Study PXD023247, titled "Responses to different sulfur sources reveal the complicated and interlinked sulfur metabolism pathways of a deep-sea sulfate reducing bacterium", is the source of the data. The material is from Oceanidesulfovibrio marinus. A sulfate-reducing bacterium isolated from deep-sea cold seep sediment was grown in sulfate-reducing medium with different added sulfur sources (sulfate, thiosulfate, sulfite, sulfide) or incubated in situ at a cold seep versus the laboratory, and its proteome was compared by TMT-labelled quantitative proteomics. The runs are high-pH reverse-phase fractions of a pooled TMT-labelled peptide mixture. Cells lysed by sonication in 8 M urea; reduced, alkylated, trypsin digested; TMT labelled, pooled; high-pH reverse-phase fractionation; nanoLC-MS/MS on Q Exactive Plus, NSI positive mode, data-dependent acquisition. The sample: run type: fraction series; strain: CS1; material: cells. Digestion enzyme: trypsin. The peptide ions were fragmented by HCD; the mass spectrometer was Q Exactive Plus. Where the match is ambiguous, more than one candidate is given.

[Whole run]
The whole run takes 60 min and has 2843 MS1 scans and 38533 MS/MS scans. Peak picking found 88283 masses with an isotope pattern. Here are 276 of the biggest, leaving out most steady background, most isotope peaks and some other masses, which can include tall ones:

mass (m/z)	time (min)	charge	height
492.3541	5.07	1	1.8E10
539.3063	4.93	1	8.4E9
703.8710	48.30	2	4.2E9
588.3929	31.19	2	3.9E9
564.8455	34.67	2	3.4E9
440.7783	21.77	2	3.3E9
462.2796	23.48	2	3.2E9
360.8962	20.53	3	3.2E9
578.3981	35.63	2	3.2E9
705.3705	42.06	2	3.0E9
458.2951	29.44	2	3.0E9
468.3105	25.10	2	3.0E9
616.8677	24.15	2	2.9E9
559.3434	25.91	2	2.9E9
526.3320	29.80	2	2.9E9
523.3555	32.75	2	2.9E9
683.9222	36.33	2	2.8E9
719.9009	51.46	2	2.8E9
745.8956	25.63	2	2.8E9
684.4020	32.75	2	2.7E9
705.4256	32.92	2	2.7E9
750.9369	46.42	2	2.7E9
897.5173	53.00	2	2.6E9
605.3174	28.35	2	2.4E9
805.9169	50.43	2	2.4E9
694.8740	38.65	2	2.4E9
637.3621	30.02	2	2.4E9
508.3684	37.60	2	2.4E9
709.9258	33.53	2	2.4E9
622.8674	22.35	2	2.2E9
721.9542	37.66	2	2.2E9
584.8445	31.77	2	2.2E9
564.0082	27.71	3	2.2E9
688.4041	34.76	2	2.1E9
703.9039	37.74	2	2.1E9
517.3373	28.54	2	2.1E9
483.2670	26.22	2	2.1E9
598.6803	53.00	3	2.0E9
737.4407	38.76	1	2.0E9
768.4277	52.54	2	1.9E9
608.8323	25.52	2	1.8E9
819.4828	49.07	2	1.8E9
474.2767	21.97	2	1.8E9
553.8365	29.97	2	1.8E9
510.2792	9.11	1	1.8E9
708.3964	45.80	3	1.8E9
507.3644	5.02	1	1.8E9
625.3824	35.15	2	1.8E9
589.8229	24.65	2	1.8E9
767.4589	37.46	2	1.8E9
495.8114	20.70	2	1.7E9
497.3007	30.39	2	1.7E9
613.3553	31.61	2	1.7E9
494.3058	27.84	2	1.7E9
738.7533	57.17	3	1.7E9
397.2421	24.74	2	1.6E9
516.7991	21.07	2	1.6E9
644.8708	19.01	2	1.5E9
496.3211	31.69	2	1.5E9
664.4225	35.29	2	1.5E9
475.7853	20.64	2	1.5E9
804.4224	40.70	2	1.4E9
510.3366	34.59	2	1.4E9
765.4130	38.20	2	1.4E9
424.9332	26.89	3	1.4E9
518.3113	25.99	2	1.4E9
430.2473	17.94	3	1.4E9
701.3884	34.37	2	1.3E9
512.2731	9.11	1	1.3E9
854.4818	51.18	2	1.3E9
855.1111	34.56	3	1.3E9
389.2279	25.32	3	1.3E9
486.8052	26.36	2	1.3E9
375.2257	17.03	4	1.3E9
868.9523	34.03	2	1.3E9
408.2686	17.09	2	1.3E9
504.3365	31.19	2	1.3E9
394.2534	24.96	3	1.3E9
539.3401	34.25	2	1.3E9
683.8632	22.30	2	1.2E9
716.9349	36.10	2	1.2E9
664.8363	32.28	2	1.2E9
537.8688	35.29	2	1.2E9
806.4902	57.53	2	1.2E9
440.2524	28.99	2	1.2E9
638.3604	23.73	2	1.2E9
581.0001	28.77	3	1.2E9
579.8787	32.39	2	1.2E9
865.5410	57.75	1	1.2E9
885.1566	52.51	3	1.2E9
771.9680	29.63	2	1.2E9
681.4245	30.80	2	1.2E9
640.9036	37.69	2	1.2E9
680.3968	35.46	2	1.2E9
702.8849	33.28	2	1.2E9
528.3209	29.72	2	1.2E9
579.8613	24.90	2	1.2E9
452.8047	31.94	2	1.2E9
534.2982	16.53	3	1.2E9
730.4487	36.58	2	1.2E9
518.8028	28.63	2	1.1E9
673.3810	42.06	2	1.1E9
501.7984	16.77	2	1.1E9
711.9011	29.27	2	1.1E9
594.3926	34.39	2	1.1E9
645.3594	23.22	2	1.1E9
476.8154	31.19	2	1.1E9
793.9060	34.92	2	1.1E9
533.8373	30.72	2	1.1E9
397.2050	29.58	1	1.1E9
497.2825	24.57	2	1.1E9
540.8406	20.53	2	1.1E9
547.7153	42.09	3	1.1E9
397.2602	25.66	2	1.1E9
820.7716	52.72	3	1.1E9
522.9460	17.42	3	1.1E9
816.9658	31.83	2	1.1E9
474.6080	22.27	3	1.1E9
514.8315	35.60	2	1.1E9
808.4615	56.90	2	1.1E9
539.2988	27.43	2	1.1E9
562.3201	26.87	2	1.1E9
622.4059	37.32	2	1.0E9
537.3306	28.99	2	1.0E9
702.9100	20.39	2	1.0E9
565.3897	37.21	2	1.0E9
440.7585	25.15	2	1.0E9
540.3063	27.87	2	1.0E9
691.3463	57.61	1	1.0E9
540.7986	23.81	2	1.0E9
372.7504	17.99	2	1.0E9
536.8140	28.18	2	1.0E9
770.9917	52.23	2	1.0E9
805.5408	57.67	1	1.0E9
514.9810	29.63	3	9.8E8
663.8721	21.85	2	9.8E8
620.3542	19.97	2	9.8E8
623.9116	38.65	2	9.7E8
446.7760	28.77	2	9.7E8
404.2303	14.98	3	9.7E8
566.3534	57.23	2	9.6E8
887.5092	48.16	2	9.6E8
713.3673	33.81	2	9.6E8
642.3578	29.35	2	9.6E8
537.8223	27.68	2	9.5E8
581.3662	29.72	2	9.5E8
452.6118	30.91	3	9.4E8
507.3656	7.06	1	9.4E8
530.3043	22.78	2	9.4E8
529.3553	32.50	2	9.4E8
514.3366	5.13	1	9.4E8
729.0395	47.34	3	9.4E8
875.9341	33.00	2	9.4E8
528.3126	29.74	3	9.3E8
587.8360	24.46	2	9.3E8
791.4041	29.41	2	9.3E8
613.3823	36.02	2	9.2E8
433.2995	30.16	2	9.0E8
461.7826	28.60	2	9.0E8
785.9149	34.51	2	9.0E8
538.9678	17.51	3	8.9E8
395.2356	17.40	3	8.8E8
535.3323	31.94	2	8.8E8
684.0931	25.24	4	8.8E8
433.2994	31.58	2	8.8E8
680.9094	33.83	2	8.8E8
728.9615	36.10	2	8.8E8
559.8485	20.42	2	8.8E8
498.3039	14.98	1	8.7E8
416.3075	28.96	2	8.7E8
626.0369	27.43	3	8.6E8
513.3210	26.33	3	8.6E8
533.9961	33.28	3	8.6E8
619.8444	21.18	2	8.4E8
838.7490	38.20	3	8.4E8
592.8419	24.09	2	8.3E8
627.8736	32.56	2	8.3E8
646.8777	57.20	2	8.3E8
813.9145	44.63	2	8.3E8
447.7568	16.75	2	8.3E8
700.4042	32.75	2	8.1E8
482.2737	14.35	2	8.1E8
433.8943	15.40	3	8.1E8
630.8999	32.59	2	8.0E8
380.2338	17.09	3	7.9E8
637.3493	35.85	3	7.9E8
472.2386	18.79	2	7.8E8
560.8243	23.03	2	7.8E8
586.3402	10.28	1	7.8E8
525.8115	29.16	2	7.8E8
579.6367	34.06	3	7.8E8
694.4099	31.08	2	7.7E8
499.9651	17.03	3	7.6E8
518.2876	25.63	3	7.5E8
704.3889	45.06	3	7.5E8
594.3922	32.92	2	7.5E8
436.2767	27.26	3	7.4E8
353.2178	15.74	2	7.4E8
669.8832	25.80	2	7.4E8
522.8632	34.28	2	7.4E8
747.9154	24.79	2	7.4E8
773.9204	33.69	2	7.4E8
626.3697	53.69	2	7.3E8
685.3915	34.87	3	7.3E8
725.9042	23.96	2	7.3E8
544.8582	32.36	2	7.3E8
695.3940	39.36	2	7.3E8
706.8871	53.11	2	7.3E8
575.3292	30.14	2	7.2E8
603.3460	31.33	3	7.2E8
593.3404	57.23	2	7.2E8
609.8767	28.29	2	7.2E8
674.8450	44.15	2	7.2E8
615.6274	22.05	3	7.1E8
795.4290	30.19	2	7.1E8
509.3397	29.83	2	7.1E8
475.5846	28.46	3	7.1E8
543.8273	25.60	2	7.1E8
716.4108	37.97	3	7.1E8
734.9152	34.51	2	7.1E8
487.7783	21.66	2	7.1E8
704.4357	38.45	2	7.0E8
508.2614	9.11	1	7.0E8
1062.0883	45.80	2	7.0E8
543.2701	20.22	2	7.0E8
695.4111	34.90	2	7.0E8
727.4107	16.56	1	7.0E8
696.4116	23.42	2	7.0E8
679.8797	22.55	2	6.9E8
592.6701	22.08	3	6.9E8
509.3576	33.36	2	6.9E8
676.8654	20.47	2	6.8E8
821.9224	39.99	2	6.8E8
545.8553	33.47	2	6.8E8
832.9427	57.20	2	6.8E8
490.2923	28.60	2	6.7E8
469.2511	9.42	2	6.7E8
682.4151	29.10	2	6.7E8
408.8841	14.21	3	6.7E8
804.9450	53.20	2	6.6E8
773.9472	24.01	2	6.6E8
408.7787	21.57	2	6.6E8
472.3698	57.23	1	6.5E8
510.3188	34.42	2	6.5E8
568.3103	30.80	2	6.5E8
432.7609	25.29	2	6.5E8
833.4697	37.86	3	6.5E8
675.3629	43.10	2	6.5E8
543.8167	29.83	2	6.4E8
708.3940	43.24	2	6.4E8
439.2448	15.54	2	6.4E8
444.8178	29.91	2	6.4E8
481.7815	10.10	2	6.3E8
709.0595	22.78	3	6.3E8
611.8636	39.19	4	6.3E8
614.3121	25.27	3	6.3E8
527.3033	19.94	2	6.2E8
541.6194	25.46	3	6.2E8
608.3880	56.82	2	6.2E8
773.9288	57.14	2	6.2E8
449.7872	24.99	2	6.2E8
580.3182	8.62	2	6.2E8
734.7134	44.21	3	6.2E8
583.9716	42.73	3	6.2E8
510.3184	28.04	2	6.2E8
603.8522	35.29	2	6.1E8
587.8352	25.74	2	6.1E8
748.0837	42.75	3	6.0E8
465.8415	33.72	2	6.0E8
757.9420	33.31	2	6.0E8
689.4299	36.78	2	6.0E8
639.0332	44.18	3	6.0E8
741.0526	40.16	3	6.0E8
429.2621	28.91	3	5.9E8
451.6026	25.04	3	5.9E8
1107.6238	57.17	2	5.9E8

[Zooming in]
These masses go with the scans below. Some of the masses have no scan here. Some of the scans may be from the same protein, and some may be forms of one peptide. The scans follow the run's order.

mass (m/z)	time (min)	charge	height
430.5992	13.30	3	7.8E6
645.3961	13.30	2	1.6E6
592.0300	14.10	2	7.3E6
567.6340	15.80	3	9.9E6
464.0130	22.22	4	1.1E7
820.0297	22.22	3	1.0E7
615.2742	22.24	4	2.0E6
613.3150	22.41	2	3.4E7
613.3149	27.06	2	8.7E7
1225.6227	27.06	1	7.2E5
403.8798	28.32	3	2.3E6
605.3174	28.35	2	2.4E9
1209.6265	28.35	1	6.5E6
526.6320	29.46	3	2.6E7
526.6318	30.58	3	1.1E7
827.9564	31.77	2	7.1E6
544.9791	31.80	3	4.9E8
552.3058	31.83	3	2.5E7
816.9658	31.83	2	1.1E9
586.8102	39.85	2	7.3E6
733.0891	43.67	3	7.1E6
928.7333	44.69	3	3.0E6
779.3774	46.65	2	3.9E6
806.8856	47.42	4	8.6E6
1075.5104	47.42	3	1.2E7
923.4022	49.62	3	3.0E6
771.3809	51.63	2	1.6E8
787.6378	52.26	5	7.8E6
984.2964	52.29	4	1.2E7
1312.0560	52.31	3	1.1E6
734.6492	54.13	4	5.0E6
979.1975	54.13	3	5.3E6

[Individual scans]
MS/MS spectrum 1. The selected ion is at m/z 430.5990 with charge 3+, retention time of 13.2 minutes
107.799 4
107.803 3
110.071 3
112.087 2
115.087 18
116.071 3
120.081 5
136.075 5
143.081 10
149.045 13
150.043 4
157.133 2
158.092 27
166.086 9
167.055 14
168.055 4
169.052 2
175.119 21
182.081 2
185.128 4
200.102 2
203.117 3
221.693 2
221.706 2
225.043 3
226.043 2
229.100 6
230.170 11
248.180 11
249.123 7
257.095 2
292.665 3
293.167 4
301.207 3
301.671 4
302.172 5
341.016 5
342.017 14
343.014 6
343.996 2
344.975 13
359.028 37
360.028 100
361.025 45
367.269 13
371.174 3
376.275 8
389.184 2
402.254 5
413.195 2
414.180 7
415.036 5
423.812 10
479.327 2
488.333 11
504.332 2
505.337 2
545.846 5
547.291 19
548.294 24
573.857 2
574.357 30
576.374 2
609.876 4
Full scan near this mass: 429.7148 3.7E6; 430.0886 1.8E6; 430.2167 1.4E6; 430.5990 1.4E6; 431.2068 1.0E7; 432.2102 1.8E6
Peak assignments: {"376.275": "y1", "367.269": "y2^2+", "423.812": "y3^2+", "488.333": "y4^2+", "545.846": "y5^2+", "574.357": "y6^2+", "609.876": "y7^2+", "143.081": "b2", "200.102": "b3", "479.327": "y4-H2O^2+", "115.087": "a2", "230.170": "whole tag"}
Putative peptide: AAGDEIK(tmt)K(tmt) (confidence 99%)

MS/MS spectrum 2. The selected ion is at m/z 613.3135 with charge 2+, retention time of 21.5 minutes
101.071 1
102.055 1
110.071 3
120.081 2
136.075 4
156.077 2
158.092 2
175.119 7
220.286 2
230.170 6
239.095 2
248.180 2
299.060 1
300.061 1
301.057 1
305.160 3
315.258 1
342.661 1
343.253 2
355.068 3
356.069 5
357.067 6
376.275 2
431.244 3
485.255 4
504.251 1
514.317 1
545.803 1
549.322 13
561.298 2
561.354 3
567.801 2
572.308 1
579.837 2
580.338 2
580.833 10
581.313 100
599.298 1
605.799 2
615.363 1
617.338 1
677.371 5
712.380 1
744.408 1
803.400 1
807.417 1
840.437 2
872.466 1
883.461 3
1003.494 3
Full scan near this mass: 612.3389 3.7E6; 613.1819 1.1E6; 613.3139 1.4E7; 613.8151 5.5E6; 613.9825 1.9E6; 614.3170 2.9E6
Peak assignments: {"175.119": "y1", "677.371": "y5", "158.092": "y1-NH3", "305.160": "y2-NH3", "485.255": "b3-CH4SO", "599.298": "b4-CH4SO", "712.380": "b5-CH4SO", "840.437": "b6-CH4SO", "581.313": "precursor-CH4SO^2+", "101.071": "imm. Q", "120.081": "imm. F", "230.170": "whole tag"}
Putative peptide: (tmt)-GM(ox)DNLQFR (confidence 90%)

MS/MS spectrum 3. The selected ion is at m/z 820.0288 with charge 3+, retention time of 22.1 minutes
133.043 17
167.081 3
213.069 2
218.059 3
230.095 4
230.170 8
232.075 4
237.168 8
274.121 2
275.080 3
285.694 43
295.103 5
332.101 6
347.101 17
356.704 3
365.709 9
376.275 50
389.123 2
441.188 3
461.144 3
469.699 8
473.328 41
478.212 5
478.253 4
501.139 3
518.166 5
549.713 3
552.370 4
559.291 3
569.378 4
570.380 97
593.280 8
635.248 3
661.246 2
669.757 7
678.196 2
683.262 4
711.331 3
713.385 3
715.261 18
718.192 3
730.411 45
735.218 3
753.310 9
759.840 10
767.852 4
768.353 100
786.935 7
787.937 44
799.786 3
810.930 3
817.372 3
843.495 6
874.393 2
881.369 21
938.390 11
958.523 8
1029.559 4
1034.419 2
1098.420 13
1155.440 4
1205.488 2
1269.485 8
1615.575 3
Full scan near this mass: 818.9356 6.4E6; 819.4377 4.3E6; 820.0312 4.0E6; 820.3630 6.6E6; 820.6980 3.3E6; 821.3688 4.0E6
Peak assignments: {"376.275": "y1", "473.328": "y2", "237.168": "y2^2+", "570.380": "y3", "285.694": "y3^2+", "730.411": "y4", "365.709": "y4^2+", "843.495": "y5", "958.523": "y6", "1029.559": "y7", "478.253": "b2", "593.280": "b3", "753.310": "b4", "881.369": "b5", "938.390": "b6", "1098.420": "b7", "1155.440": "b8", "1269.485": "b9", "1615.575": "b12", "552.370": "y3-H2O", "713.385": "y4-NH3", "817.372": "b5-CH4SO", "874.393": "b6-CH4SO", "1034.419": "b7-CH4SO", "1205.488": "b9-CH4SO", "218.059": "int. GC(cam)", "232.075": "int. C(cam)A", "274.121": "int. IC(cam)", "275.080": "int. NC(cam)", "332.101": "int. C(cam)GN", "347.101": "int. C(cam)AD", "389.123": "int. GC(cam)GN", "461.144": "int. DC(cam)QG", "133.043": "imm. C(cam)", "230.170": "whole tag"}
Putative peptide: (tmt)-TM(ox)DC(cam)QGC(cam)GNC(cam)ADIC(cam)PPK(tmt) (confidence 99%)

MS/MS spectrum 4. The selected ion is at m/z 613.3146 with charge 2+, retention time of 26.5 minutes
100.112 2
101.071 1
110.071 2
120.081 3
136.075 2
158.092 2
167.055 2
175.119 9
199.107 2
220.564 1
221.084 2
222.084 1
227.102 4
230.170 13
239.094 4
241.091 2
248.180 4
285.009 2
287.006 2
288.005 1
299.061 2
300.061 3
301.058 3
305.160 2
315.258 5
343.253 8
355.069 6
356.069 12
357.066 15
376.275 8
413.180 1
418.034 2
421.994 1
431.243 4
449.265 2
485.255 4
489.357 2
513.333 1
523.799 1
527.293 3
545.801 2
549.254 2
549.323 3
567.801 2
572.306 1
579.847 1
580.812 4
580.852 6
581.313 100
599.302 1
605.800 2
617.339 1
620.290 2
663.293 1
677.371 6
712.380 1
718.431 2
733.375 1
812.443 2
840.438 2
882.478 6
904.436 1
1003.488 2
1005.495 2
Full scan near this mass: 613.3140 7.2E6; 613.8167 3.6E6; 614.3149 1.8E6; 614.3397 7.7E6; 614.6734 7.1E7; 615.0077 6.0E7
Peak assignments: {"175.119": "y1", "677.371": "y5", "549.254": "b3", "663.293": "b4", "904.436": "b6", "158.092": "y1-NH3", "305.160": "y2-NH3", "485.255": "b3-CH4SO", "599.302": "b4-CH4SO", "712.380": "b5-CH4SO", "840.438": "b6-CH4SO", "581.313": "precursor-CH4SO^2+", "101.071": "imm. Q", "120.081": "imm. F", "230.170": "whole tag"}
Putative peptide: (tmt)-GM(ox)DNLQFR (confidence 90%)

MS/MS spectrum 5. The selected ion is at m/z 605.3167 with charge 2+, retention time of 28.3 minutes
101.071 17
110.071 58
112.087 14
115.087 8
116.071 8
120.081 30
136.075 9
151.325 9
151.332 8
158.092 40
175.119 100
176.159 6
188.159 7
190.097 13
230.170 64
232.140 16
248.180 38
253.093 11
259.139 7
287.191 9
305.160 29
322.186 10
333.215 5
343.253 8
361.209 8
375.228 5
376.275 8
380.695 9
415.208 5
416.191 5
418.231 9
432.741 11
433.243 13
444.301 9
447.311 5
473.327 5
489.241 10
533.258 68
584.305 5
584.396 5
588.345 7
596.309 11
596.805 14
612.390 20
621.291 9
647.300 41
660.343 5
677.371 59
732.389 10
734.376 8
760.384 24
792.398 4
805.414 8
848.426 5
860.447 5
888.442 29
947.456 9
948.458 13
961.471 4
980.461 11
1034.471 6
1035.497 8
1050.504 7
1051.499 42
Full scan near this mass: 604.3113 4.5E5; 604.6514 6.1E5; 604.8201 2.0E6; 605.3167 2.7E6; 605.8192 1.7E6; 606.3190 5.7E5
Relative to scan 4, the neutral mass is about 16.00 Da lighter. Shared peaks include scan 4's y1 and y5. Shifted by that mass: scan 4's b3 to 533.258, b4 to 647.300, b6 to 888.442.
Peak assignments: {"175.119": "y1", "322.186": "y2", "677.371": "y5", "792.398": "y6", "287.191": "b1", "418.231": "b2", "533.258": "b3", "647.300": "b4", "760.384": "b5", "888.442": "b6", "158.092": "y1-NH3", "305.160": "y2-NH3", "660.343": "y5-NH3", "732.389": "a5", "860.447": "a6", "596.309": "precursor-H2O^2+", "596.805": "precursor-NH3^2+", "101.071": "imm. Q", "112.087": "imm. R-NH3", "120.081": "imm. F", "230.170": "whole tag"}
Putative peptide: (tmt)-GMDNLQFR (confidence 99%)

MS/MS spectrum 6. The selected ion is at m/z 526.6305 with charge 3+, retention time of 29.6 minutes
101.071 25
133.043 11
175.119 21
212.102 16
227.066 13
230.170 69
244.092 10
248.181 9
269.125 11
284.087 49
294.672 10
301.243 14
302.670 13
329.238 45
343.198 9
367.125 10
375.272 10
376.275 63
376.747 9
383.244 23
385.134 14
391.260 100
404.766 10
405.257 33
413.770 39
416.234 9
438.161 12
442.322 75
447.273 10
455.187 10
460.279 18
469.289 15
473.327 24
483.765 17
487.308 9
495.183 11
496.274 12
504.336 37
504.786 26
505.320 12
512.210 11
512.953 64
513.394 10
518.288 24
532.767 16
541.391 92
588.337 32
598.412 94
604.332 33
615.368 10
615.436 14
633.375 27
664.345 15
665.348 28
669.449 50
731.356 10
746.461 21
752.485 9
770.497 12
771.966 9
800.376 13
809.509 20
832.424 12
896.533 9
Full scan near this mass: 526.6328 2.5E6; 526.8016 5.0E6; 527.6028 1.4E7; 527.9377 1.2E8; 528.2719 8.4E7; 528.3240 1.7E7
Peak assignments: {"376.275": "y1", "504.336": "y2", "633.375": "y3", "746.461": "y4", "329.238": "b1", "460.279": "b2", "588.337": "b3", "832.424": "b5", "487.308": "y2-NH3", "615.368": "y3-H2O", "301.243": "a1", "101.071": "imm. Q", "230.170": "whole tag"}
Putative peptide: (tmt)-VMQPM(ox)LEQK(tmt) (confidence 99%)

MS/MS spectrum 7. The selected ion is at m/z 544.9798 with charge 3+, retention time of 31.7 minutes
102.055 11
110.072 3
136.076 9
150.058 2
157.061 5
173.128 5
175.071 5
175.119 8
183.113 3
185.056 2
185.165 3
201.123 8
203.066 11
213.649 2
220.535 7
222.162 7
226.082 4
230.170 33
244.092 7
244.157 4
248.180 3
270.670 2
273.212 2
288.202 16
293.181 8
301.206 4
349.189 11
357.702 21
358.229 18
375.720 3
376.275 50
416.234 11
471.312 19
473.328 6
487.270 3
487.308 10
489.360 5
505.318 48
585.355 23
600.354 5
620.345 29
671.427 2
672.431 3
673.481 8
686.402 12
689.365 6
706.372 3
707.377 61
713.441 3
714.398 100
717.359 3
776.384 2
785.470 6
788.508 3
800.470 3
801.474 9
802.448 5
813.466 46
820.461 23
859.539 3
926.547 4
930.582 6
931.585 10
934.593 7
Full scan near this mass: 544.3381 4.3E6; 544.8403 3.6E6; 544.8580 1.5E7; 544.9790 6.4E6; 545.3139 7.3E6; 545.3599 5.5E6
Peak assignments: {"376.275": "y1", "505.318": "y2", "620.345": "y3", "707.377": "y4", "820.461": "y5", "358.229": "b1", "471.312": "b2", "585.355": "b3", "714.398": "b4", "813.466": "b5", "926.547": "b6", "487.308": "y2-H2O", "244.157": "y2-H2O^2+", "689.365": "y4-H2O", "802.448": "y5-H2O", "686.402": "a4", "785.470": "a5", "173.128": "int. LS-CO", "175.071": "int. SD-CO", "183.113": "int. LS-H2O", "185.056": "int. SD-H2O", "201.123": "int. LS", "203.066": "int. SD", "226.082": "int. NE-H2O", "244.092": "int. NE", "102.055": "imm. E", "230.170": "whole tag"}
Putative peptide: (tmt)-QINEVLSDEK(tmt) (confidence 99%)

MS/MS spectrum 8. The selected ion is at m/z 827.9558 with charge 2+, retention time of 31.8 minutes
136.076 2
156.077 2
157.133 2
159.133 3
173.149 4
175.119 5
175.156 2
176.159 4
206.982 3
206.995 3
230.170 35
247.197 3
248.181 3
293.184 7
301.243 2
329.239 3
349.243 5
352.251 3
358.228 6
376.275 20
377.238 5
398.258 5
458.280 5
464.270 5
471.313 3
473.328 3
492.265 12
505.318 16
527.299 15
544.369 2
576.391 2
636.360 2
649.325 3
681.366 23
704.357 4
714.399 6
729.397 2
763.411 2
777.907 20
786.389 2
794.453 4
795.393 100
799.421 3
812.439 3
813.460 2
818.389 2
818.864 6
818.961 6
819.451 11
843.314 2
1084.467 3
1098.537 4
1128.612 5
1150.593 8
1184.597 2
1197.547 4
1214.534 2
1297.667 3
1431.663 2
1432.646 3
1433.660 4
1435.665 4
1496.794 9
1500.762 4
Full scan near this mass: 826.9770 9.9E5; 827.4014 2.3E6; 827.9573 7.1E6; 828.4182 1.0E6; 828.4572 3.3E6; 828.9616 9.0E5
Against scan 7, the neutral mass is about 21.98 Da heavier. The peaks in common include scan 7's b1, b2, b4, b5, y1 and y2.
Peak assignments: {"376.275": "y1", "505.318": "y2", "1184.597": "y8", "358.228": "b1", "471.313": "b2", "714.399": "b4", "813.460": "b5", "1150.593": "b8", "230.170": "whole tag"}
Putative peptide: (tmt)-QINEVLSDEK(tmt) + a sodium ion in place of a proton (+21.982 Da) (site open) (confidence 90%)

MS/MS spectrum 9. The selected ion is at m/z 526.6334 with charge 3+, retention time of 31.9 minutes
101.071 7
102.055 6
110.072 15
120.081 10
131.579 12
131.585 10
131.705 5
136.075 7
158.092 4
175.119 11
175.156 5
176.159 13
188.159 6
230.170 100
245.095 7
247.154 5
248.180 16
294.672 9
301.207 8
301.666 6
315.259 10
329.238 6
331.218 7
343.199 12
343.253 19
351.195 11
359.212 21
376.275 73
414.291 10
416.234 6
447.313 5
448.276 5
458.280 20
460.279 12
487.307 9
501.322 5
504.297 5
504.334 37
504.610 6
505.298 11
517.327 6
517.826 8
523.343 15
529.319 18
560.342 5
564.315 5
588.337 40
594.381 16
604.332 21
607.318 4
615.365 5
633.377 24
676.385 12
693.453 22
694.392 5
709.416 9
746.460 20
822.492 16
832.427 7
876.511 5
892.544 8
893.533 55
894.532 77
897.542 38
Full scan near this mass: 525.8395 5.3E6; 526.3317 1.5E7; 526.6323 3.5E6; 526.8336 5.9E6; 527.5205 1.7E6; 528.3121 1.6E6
The same precursor as scan 6, but 2 min later. The peaks in common include scan 6's b1, b2, b3, b5, y1, y2, y3 and y4.
Peak assignments: {"376.275": "y1", "504.334": "y2", "633.377": "y3", "746.460": "y4", "329.238": "b1", "460.279": "b2", "588.337": "b3", "832.427": "b5", "487.307": "y2-NH3", "615.365": "y3-H2O", "560.342": "a3", "505.298": "precursor-CH4SO^3+", "101.071": "imm. Q", "102.055": "imm. E", "230.170": "whole tag"}
Putative peptide: (tmt)-VMQPM(ox)LEQK(tmt) (confidence 99%)

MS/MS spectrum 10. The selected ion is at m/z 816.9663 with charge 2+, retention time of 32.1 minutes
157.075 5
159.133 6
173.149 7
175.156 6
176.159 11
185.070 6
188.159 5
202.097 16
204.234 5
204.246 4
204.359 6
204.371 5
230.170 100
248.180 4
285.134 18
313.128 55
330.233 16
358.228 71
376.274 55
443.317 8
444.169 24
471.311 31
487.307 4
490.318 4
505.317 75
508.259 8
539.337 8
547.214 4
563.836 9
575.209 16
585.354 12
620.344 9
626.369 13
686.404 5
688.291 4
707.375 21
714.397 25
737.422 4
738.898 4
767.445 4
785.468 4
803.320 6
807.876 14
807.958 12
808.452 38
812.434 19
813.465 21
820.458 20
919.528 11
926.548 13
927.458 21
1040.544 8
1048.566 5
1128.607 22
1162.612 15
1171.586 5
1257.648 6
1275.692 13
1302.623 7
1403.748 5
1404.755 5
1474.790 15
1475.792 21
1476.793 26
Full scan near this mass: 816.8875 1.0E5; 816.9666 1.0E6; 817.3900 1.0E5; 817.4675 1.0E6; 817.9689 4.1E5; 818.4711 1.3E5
The same neutral mass as scan 7, in a different charge state and at about the same time. Shared peaks include scan 7's b4, b5, b6, y1, y2, y3, y4 and y5.
Peak assignments: {"376.274": "y1", "505.317": "y2", "620.344": "y3", "707.375": "y4", "820.458": "y5", "919.528": "y6", "1048.566": "y7", "1162.612": "y8", "1275.692": "y9", "358.228": "b1", "471.311": "b2", "585.354": "b3", "714.397": "b4", "813.465": "b5", "926.548": "b6", "1128.607": "b8", "1257.648": "b9", "487.307": "y2-H2O", "330.233": "a1", "443.317": "a2", "686.404": "a4", "785.468": "a5", "807.958": "precursor-H2O^2+", "808.452": "precursor-NH3^2+", "230.170": "whole tag"}
Putative peptide: (tmt)-QINEVLSDEK(tmt) (confidence 99%)

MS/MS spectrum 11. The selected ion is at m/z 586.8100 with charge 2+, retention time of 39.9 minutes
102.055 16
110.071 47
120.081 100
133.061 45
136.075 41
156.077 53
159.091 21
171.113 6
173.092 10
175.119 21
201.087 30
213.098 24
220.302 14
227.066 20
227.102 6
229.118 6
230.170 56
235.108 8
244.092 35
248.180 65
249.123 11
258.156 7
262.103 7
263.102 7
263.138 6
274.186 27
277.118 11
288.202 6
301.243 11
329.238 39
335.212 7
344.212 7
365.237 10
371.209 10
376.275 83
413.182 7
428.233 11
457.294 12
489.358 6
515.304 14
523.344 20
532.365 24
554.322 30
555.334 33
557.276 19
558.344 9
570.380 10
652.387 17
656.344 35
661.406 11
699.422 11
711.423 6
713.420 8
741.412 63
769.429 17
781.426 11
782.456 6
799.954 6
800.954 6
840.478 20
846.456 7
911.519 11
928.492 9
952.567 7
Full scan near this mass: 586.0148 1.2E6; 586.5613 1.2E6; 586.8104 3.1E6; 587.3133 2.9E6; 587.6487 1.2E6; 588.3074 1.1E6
Peak assignments: {"133.061": "y1", "262.103": "y2", "329.238": "b1", "555.334": "b3", "741.412": "b4", "840.478": "b5", "911.519": "b6", "244.092": "y2-H2O", "301.243": "a1", "713.420": "a4", "413.182": "int. PEW", "102.055": "imm. E", "159.091": "imm. W", "230.170": "whole tag"}
Putative peptide: (tmt)-VPEWVAEN (confidence 99%)

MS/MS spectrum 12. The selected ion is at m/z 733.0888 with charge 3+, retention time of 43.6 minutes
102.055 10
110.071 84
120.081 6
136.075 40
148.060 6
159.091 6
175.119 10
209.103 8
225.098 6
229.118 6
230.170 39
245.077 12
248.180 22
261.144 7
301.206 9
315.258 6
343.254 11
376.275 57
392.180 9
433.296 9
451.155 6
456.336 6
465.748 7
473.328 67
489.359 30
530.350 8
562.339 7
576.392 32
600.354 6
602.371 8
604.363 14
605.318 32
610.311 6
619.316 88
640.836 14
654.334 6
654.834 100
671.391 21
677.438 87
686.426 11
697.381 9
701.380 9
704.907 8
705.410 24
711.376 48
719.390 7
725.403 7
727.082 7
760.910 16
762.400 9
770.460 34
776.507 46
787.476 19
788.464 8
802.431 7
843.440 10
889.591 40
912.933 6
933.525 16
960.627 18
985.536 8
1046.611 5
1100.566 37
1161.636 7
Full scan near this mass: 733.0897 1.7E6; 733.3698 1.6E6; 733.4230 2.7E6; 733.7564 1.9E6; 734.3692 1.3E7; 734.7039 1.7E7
Peak assignments: {"376.275": "y1", "489.359": "y2", "576.392": "y3", "677.438": "y4", "776.507": "y5", "889.591": "y6", "960.627": "y7", "343.254": "b1", "456.336": "b2", "686.426": "b4", "787.476": "b5", "985.536": "b7", "1100.566": "b8", "619.316": "b9^2+", "654.834": "b10^2+", "711.376": "b11^2+", "760.910": "b12^2+", "697.381": "y11-NH3^2+", "610.311": "b9-H2O^2+", "802.431": "b13-H2O^2+", "315.258": "a1", "727.082": "precursor-H2O^3+", "209.103": "int. HA", "245.077": "int. ED", "451.155": "int. S(-h2o)EDH", "102.055": "imm. E", "110.071": "imm. H", "230.170": "whole tag"}
Putative peptide: (tmt)-LLTETS(-h2o)EDHALVTSLK(tmt) (confidence 55%) / (tmt)-LLTETSED(-h2o)HALVTSLK(tmt) (confidence 20%) / (tmt)-LLTETSE(-h2o)DHALVTSLK(tmt) (confidence 15%)

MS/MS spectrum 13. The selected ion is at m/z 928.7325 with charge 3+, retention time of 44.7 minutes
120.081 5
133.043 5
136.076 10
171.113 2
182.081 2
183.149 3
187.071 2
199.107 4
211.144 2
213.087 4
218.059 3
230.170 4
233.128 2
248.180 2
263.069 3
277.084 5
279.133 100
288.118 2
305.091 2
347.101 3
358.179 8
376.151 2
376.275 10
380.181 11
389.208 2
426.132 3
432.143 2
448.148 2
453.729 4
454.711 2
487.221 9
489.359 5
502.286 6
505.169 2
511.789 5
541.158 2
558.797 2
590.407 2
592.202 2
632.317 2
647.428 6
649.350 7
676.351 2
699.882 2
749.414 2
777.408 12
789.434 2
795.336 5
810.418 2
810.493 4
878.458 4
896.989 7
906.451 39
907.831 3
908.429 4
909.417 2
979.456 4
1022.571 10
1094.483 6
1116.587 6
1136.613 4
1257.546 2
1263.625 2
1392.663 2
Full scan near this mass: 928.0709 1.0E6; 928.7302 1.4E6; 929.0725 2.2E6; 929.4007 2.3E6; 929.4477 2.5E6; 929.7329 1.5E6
Peak assignments: {"182.081": "y1", "279.133": "y2", "380.181": "y3", "502.286": "b3", "649.350": "b4", "777.408": "b5", "906.451": "b6", "1116.587": "b8", "1263.625": "b9", "1392.663": "b10", "632.317": "b4-NH3", "749.414": "a5", "878.458": "a6", "171.113": "int. TP-CO", "183.149": "int. PL-CO", "187.071": "int. GE", "199.107": "int. TP", "211.144": "int. PL", "218.059": "int. GC(cam)", "277.084": "int. M(ox)E", "288.118": "int. GET", "305.091": "int. C(cam)SG", "347.101": "int. C(cam)GE", "358.179": "int. PLM(ox)", "448.148": "int. C(cam)GET", "487.221": "int. EPLM(ox)", "120.081": "imm. F", "133.043": "imm. C(cam)", "136.076": "imm. Y", "230.170": "whole tag"}
Putative peptide: (tmt)-GSQFQEPLM(ox)EFSGAC(cam)SGC(cam)GETPY (confidence 90%)

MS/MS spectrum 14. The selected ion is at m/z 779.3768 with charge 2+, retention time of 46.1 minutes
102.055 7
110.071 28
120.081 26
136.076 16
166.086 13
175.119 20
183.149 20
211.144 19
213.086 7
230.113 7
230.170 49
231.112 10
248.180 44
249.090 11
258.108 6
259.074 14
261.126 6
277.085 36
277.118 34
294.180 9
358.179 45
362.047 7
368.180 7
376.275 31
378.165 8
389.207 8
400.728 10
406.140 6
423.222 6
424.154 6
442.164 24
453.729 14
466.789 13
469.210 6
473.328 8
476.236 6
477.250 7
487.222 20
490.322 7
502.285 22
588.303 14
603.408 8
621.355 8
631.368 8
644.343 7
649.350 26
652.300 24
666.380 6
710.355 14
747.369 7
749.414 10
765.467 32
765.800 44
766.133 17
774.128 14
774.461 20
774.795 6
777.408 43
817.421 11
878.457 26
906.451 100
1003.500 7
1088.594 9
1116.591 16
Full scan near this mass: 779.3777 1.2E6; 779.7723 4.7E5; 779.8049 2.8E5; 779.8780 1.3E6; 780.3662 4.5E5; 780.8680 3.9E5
Against scan 13, the neutral mass is about 1226.44 Da lighter. The peaks in common include that scan's b3, b4, b5, b6 and b8.
Peak assignments: {"166.086": "y1", "442.164": "y3", "652.300": "y5", "502.285": "b3", "649.350": "b4", "777.408": "b5", "906.451": "b6", "1003.500": "b7", "1116.591": "b8", "277.118": "y2-H2O", "378.165": "y3-CH4SO", "424.154": "y3-H2O", "588.303": "y5-CH4SO", "621.355": "a4", "749.414": "a5", "878.457": "a6", "1088.594": "a8", "358.179": "int. PLM(ox)", "487.222": "int. EPLM(ox)", "102.055": "imm. E", "120.081": "imm. F", "230.170": "whole tag"}
Putative peptide: (tmt)-GSQFQEPLM(ox)EF (confidence 99%)

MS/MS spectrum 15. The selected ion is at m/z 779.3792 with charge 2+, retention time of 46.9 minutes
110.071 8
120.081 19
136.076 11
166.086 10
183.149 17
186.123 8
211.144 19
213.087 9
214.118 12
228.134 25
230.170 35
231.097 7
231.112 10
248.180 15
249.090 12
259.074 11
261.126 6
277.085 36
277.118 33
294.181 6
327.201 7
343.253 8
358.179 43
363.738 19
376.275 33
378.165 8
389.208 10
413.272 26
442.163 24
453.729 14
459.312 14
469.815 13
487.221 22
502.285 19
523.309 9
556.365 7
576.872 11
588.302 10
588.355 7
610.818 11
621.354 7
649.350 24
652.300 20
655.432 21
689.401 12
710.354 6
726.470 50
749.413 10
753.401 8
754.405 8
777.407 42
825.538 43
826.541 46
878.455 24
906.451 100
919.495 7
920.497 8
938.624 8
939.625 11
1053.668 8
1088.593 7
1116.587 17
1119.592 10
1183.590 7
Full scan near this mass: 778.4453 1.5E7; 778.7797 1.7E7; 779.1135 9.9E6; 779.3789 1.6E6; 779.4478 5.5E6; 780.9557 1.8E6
Same precursor as scan 14. Shared peaks include that scan's b3, b4, b5, b6, b8, y1, y3 and y5.
Peak assignments: {"166.086": "y1", "442.163": "y3", "652.300": "y5", "502.285": "b3", "649.350": "b4", "777.407": "b5", "906.451": "b6", "1116.587": "b8", "277.118": "y2-H2O", "378.165": "y3-CH4SO", "588.302": "y5-CH4SO", "621.354": "a4", "749.413": "a5", "878.455": "a6", "1088.593": "a8", "358.179": "int. PLM(ox)", "487.221": "int. EPLM(ox)", "120.081": "imm. F", "230.170": "whole tag"}
Putative peptide: (tmt)-GSQFQEPLM(ox)EF (confidence 99%)

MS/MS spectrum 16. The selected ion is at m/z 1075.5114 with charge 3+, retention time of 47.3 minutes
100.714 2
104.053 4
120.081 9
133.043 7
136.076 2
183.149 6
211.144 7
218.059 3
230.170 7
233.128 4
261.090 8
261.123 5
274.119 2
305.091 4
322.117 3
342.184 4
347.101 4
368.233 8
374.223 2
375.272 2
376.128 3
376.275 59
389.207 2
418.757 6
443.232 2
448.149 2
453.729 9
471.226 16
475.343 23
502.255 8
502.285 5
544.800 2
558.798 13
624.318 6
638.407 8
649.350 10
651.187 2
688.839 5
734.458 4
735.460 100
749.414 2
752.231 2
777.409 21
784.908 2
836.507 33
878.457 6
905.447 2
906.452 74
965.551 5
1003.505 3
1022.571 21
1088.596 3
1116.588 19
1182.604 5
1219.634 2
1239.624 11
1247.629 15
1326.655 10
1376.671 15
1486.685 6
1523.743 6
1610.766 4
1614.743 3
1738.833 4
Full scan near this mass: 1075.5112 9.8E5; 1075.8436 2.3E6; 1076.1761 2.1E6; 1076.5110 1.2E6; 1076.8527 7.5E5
Compared with scan 13, the neutral mass is about 440.34 Da heavier. Recurring here: that scan's b3, b4, b5, b6 and b8.
Peak assignments: {"376.275": "y1", "475.343": "y2", "638.407": "y3", "735.460": "y4", "368.233": "y4^2+", "836.507": "y5", "418.757": "y5^2+", "965.551": "y6", "1022.571": "y7", "1182.604": "y8", "1239.624": "y9", "1326.655": "y10", "1486.685": "y11", "1614.743": "y13", "374.223": "b2", "502.285": "b3", "649.350": "b4", "777.409": "b5", "906.452": "b6", "1003.505": "b7", "1116.588": "b8", "1247.629": "b9", "1376.671": "b10", "1523.743": "b11", "1610.766": "b12", "1738.833": "b14", "749.414": "a5", "878.457": "a6", "1088.596": "a8", "1219.634": "a9", "183.149": "int. PL-CO", "211.144": "int. PL", "218.059": "int. GC(cam)", "233.128": "int. PY-CO", "261.090": "int. ME", "261.123": "int. PY", "305.091": "int. C(cam)SG", "342.184": "int. PLM", "347.101": "int. C(cam)GE", "376.128": "int. SGAC(cam)", "448.149": "int. C(cam)GET", "471.226": "int. EPLM", "104.053": "imm. M", "120.081": "imm. F", "133.043": "imm. C(cam)", "136.076": "imm. Y", "230.170": "whole tag"}
Putative peptide: (tmt)-GSQFQEPLMEFSGAC(cam)SGC(cam)GETPYVK(tmt) (confidence 99%)

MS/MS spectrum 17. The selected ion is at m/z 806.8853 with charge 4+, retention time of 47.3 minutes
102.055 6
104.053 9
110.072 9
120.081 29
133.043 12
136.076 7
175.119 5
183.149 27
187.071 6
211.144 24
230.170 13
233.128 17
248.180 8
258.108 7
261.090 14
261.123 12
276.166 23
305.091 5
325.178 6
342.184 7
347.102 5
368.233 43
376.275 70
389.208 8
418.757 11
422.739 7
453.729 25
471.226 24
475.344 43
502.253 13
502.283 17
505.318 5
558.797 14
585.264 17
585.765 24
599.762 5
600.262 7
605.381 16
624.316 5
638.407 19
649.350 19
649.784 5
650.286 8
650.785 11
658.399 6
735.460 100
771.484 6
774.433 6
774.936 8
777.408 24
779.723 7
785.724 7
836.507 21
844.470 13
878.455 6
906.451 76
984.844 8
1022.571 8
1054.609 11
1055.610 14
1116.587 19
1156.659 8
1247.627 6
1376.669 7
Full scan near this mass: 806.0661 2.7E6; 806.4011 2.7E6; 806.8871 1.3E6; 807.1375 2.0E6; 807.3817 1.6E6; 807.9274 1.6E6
Same neutral mass as scan 16, in a different charge state and at about the same time. Recurring here: scan 16's y1, y2, y3, y4, y4^2+, y5, y5^2+ and y7.
Peak assignments: {"376.275": "y1", "475.344": "y2", "638.407": "y3", "735.460": "y4", "368.233": "y4^2+", "836.507": "y5", "418.757": "y5^2+", "1022.571": "y7", "502.283": "b3", "649.350": "b4", "777.408": "b5", "906.451": "b6", "1116.587": "b8", "1247.627": "b9", "1376.669": "b10", "878.455": "a6", "183.149": "int. PL-CO", "187.071": "int. GE", "211.144": "int. PL", "233.128": "int. PY-CO", "258.108": "int. QE", "261.090": "int. ME", "261.123": "int. PY", "305.091": "int. C(cam)SG", "342.184": "int. PLM", "347.102": "int. C(cam)GE", "471.226": "int. EPLM", "102.055": "imm. E", "104.053": "imm. M", "120.081": "imm. F", "133.043": "imm. C(cam)", "136.076": "imm. Y", "230.170": "whole tag"}
Putative peptide: (tmt)-GSQFQEPLMEFSGAC(cam)SGC(cam)GETPYVK(tmt) (confidence 99%)

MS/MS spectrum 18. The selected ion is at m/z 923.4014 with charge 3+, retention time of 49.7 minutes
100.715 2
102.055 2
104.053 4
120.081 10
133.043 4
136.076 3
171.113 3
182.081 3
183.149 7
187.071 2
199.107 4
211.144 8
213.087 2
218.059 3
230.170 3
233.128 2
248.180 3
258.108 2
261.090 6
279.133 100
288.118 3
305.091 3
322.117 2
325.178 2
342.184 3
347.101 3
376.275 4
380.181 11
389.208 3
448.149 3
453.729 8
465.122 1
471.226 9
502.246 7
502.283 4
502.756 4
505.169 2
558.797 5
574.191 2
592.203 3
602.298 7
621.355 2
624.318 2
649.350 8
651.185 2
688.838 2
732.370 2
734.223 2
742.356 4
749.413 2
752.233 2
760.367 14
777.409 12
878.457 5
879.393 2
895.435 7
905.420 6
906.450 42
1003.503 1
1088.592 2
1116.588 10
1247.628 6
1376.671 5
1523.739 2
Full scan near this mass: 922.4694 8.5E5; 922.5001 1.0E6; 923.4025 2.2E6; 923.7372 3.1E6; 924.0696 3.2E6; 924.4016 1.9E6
Compared with scan 13, this peptide measures about 15.99 Da lighter. The peaks in common include scan 13's b3, b4, b5, b6, b8, y1, y2 and y3. Shifted by that mass: that scan's b9 to 1247.628, b10 to 1376.671.
Peak assignments: {"182.081": "y1", "279.133": "y2", "380.181": "y3", "502.283": "b3", "649.350": "b4", "777.409": "b5", "906.450": "b6", "1003.503": "b7", "1116.588": "b8", "1247.628": "b9", "1376.671": "b10", "1523.739": "b11", "621.355": "a4", "749.413": "a5", "878.457": "a6", "1088.592": "a8", "171.113": "int. TP-CO", "183.149": "int. PL-CO", "187.071": "int. GE", "199.107": "int. TP", "211.144": "int. PL", "218.059": "int. GC(cam)", "258.108": "int. QE", "261.090": "int. ME", "288.118": "int. GET", "305.091": "int. C(cam)SG", "342.184": "int. PLM", "347.101": "int. C(cam)GE", "448.149": "int. C(cam)GET", "465.122": "int. C(cam)SGC(cam)", "471.226": "int. EPLM", "102.055": "imm. E", "104.053": "imm. M", "120.081": "imm. F", "133.043": "imm. C(cam)", "136.076": "imm. Y", "230.170": "whole tag"}
Putative peptide: (tmt)-GSQFQEPLMEFSGAC(cam)SGC(cam)GETPY (confidence 99%)

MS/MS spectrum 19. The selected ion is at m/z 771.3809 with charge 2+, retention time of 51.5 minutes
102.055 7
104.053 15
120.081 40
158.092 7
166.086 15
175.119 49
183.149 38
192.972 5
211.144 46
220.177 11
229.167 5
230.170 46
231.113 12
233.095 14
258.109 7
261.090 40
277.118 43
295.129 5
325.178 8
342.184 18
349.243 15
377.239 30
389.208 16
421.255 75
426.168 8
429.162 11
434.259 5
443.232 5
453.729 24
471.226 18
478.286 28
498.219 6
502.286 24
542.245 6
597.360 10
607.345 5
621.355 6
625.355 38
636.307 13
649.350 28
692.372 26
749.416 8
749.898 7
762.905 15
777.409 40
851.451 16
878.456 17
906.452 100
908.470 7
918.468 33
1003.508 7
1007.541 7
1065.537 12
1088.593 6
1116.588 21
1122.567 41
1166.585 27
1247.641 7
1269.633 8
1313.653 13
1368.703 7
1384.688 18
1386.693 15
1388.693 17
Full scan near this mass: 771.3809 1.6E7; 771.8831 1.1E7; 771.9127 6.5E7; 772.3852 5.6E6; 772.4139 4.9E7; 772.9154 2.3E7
Against scan 14, the neutral mass is about 15.99 Da lighter. The peaks in common include that scan's b3, b4, b5, b6, b7, b8 and y1. Shifted by that mass: that scan's y3 to 426.168, y5 to 636.307.
Peak assignments: {"166.086": "y1", "295.129": "y2", "426.168": "y3", "636.307": "y5", "502.286": "b3", "649.350": "b4", "777.409": "b5", "906.452": "b6", "1003.508": "b7", "1116.588": "b8", "277.118": "y2-H2O", "621.355": "a4", "749.416": "a5", "878.456": "a6", "1088.593": "a8", "342.184": "int. PLM", "471.226": "int. EPLM", "102.055": "imm. E", "104.053": "imm. M", "120.081": "imm. F", "230.170": "whole tag"}
Putative peptide: (tmt)-GSQFQEPLMEF (confidence 99%)

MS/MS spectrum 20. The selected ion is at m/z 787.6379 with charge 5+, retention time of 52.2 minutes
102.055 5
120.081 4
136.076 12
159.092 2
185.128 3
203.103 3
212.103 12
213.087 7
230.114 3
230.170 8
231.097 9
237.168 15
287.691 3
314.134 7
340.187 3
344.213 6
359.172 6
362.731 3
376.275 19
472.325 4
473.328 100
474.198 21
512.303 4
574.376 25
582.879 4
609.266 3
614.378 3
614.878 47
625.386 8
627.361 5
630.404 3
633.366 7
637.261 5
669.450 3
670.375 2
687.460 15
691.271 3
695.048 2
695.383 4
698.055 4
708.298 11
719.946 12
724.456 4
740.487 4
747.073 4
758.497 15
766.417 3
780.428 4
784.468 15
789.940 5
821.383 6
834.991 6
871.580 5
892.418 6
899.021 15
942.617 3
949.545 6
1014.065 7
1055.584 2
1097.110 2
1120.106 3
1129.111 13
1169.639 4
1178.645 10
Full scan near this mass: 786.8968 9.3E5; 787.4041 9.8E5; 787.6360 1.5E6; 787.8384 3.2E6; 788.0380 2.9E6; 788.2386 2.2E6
Peak assignments: {"376.275": "y1", "473.328": "y2", "237.168": "y2^2+", "574.376": "y3", "287.691": "y3^2+", "687.460": "y4", "758.497": "y5", "871.580": "y6", "942.617": "y7", "789.940": "y12^2+", "344.213": "b1", "512.303": "b3", "625.386": "b4", "724.456": "b5", "614.878": "b7^2+", "719.946": "b9^2+", "784.468": "b10^2+", "834.991": "b11^2+", "899.021": "b12^2+", "949.545": "b13^2+", "1014.065": "b14^2+", "1129.111": "b16^2+", "1178.645": "b17^2+", "669.450": "y4-H2O", "740.487": "y5-H2O", "1055.584": "b15-H2O^2+", "1120.106": "b16-H2O^2+", "1169.639": "b17-H2O^2+", "185.128": "int. AL", "203.103": "int. ET-CO", "212.103": "int. PN", "213.087": "int. ET-H2O", "230.114": "int. TQ", "231.097": "int. ET", "340.187": "int. PIE", "359.172": "int. PNF", "474.198": "int. PNFD", "637.261": "int. PNFDY", "708.298": "int. PNFDYA", "102.055": "imm. E", "120.081": "imm. F", "136.076": "imm. Y", "230.170": "whole tag"}
Putative peptide: (tmt)-NPALVM(ox)K(tmt)PIETQTETEVPNFDYAIALTPK(tmt) (confidence 99%)

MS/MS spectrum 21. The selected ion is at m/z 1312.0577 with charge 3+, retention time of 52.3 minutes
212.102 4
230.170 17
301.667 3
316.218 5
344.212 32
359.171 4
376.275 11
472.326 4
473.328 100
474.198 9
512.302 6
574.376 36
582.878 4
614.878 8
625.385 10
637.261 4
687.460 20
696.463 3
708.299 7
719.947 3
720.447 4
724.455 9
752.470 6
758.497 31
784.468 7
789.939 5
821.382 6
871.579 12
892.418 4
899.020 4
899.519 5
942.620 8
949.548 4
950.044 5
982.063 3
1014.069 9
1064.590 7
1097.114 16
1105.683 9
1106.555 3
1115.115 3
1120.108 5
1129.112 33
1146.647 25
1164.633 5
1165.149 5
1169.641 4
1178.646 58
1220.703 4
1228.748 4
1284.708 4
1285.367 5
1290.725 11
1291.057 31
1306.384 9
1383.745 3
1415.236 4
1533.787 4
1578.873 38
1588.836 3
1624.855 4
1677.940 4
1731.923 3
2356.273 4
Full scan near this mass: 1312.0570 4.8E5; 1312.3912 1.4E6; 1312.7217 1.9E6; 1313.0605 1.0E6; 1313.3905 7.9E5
The same neutral mass as scan 20, at another charge and at about the same time. Recurring here: scan 20's y1, y2, y3, y4, y5, y6, y7 and y12^2+.
Peak assignments: {"376.275": "y1", "473.328": "y2", "574.376": "y3", "687.460": "y4", "758.497": "y5", "871.579": "y6", "942.620": "y7", "1105.683": "y8", "1220.703": "y9", "1578.873": "y12", "789.939": "y12^2+", "1677.940": "y13", "344.212": "b1", "512.302": "b3", "625.385": "b4", "724.455": "b5", "1228.748": "b7", "614.878": "b7^2+", "719.947": "b9^2+", "784.468": "b10^2+", "899.020": "b12^2+", "949.548": "b13^2+", "1014.069": "b14^2+", "1064.590": "b15^2+", "1129.112": "b16^2+", "2356.273": "b17", "1178.646": "b17^2+", "1415.236": "b21^2+", "1588.836": "b24^2+", "1120.108": "b16-H2O^2+", "1169.641": "b17-H2O^2+", "316.218": "a1", "696.463": "a5", "1290.725": "precursor-CH4SO^3+", "1306.384": "precursor-NH3^3+", "212.102": "int. PN", "359.171": "int. PNF", "474.198": "int. PNFD", "637.261": "int. PNFDY", "708.299": "int. PNFDYA", "230.170": "whole tag", "720.447": "b9^2+ isotope", "899.519": "b12^2+ isotope", "950.044": "b13^2+ isotope", "1291.057": "precursor-CH4SO^3+ isotope"}
Putative peptide: (tmt)-NPALVM(ox)K(tmt)PIETQTETEVPNFDYAIALTPK(tmt) (confidence 99%)

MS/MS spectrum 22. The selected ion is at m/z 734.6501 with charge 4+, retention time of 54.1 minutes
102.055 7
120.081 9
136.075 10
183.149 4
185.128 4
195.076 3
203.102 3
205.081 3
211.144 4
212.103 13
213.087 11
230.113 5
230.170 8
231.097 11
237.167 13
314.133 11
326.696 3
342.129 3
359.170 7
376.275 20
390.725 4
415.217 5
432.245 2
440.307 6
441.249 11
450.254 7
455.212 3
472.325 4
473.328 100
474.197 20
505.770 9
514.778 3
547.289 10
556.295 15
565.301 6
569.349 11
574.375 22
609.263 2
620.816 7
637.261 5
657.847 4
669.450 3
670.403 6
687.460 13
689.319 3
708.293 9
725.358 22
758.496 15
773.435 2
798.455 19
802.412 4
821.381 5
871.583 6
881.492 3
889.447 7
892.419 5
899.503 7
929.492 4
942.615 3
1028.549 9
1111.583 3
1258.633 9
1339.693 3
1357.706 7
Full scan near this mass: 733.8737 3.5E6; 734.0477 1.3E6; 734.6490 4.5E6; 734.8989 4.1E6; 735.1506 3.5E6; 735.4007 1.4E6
Compared with scan 21, the neutral mass is about 998.58 Da lighter. Recurring here: scan 21's y1, y2, y3, y4, y5, y6 and y7. Moved by the same mass: scan 21's b17 to 1357.706 (b10 here).
Peak assignments: {"376.275": "y1", "473.328": "y2", "237.167": "y2^2+", "574.375": "y3", "687.460": "y4", "758.496": "y5", "871.583": "y6", "942.615": "y7", "440.307": "b2", "569.349": "b3", "670.403": "b4", "798.455": "b5", "899.503": "b6", "1028.549": "b7", "1258.633": "b9", "1357.706": "b10", "669.450": "y4-H2O", "881.492": "b6-H2O", "1111.583": "b8-H2O", "1339.693": "b10-H2O", "185.128": "int. AI", "203.102": "int. ET-CO", "212.103": "int. PN", "213.087": "int. ET-H2O", "230.113": "int. TQ", "231.097": "int. ET", "359.170": "int. PNF", "474.197": "int. PNFD", "637.261": "int. PNFDY", "708.293": "int. PNFDYA", "102.055": "imm. E", "120.081": "imm. F", "136.075": "imm. Y", "230.170": "whole tag"}
Putative peptide: (tmt)-PIETQTETEVPNFDYAIALTPK(tmt) (confidence 99%)

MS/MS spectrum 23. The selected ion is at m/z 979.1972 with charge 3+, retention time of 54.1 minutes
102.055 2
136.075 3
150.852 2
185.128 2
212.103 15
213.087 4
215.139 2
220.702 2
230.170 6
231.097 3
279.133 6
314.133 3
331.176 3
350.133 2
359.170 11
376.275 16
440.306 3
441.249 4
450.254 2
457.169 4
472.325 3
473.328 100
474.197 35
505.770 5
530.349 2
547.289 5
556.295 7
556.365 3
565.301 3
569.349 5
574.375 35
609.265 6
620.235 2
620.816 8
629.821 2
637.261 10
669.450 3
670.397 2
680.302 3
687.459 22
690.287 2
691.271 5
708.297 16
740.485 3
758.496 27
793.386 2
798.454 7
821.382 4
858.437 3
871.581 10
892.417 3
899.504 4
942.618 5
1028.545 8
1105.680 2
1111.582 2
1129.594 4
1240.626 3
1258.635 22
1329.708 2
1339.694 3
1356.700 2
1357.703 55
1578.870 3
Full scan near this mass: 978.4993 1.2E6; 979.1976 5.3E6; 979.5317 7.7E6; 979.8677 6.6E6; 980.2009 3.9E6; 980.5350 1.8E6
Same neutral mass as scan 22, at another charge and at about the same time. Recurring here: scan 22's b10, y1, y2, y3, y4, y5, y6 and y7.
Peak assignments: {"376.275": "y1", "473.328": "y2", "574.375": "y3", "687.459": "y4", "758.496": "y5", "871.581": "y6", "942.618": "y7", "1105.680": "y8", "1578.870": "y12", "440.306": "b2", "569.349": "b3", "670.397": "b4", "798.454": "b5", "899.504": "b6", "1028.545": "b7", "1129.594": "b8", "1258.635": "b9", "1357.703": "b10", "556.365": "y3-H2O", "669.450": "y4-H2O", "740.485": "y5-H2O", "1111.582": "b8-H2O", "1240.626": "b9-H2O", "1339.694": "b10-H2O", "1329.708": "a10", "185.128": "int. AI", "212.103": "int. PN", "213.087": "int. ET-H2O", "215.139": "int. LT", "231.097": "int. ET", "350.133": "int. DYA", "359.170": "int. PNF", "474.197": "int. PNFD", "637.261": "int. PNFDY", "708.297": "int. PNFDYA", "102.055": "imm. E", "136.075": "imm. Y", "230.170": "whole tag"}
Putative peptide: (tmt)-PIETQTETEVPNFDYAIALTPK(tmt) (confidence 99%)

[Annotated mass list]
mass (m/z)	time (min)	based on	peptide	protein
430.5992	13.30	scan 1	AAGDEIK(tmt)K(tmt)	nifJ
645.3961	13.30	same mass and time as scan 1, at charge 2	AAGDEIK(tmt)K(tmt)	nifJ
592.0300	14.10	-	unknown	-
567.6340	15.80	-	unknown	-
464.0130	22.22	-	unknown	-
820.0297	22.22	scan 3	(tmt)-TM(ox)DC(cam)QGC(cam)GNC(cam)ADIC(cam)PPK(tmt)	nifJ
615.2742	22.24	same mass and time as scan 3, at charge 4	(tmt)-TM(ox)DC(cam)QGC(cam)GNC(cam)ADIC(cam)PPK(tmt)	nifJ
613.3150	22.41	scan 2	(tmt)-GM(ox)DNLQFR	nifJ
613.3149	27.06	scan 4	(tmt)-GM(ox)DNLQFR	nifJ
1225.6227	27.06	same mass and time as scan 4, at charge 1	(tmt)-GM(ox)DNLQFR	nifJ
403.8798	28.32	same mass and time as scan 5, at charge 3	(tmt)-GMDNLQFR	nifJ
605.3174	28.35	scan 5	(tmt)-GMDNLQFR	nifJ
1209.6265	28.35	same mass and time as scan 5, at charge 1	(tmt)-GMDNLQFR	nifJ
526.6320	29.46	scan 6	(tmt)-VMQPM(ox)LEQK(tmt)	nifJ
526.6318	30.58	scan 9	(tmt)-VMQPM(ox)LEQK(tmt)	nifJ
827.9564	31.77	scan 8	(tmt)-QINEVLSDEK(tmt), carrying a sodium ion in place of a proton (+21.982 Da) at an undetermined site	nifJ
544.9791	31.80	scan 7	(tmt)-QINEVLSDEK(tmt)	nifJ
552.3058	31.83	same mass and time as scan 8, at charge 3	(tmt)-QINEVLSDEK(tmt) + a sodium ion in place of a proton (+21.982 Da) (site open)	nifJ
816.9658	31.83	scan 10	(tmt)-QINEVLSDEK(tmt)	nifJ
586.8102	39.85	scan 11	(tmt)-VPEWVAEN	nifJ
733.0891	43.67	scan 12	(tmt)-LLTETS(-h2o)EDHALVTSLK(tmt) (site uncertain)	nifJ
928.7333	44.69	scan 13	(tmt)-GSQFQEPLM(ox)EFSGAC(cam)SGC(cam)GETPY	nifJ
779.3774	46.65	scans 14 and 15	(tmt)-GSQFQEPLM(ox)EF	nifJ
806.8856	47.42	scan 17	(tmt)-GSQFQEPLMEFSGAC(cam)SGC(cam)GETPYVK(tmt)	nifJ
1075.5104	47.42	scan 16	(tmt)-GSQFQEPLMEFSGAC(cam)SGC(cam)GETPYVK(tmt)	nifJ
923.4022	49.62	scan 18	(tmt)-GSQFQEPLMEFSGAC(cam)SGC(cam)GETPY	nifJ
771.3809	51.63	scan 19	(tmt)-GSQFQEPLMEF	nifJ
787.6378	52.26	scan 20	(tmt)-NPALVM(ox)K(tmt)PIETQTETEVPNFDYAIALTPK(tmt)	nifJ
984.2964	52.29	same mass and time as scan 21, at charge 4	(tmt)-NPALVM(ox)K(tmt)PIETQTETEVPNFDYAIALTPK(tmt)	nifJ
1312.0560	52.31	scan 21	(tmt)-NPALVM(ox)K(tmt)PIETQTETEVPNFDYAIALTPK(tmt)	nifJ
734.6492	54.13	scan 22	(tmt)-PIETQTETEVPNFDYAIALTPK(tmt)	nifJ
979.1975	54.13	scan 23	(tmt)-PIETQTETEVPNFDYAIALTPK(tmt)	nifJ

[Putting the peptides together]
- Scans 1, 2, 3, 4, 5, 6, 7, 8, 9, 10, 11, 12, 13, 14, 15, 16, 17, 18, 19, 20, 21, 22 and 23: 12 peptides of Pyruvate:ferredoxin oxidoreductase (nifJ, A0ABX6NC80). These scans cover residues 639-647, 678-685, 727-734, 739-784, 795-819, 890-899 and 927-950 of its 1219 residues.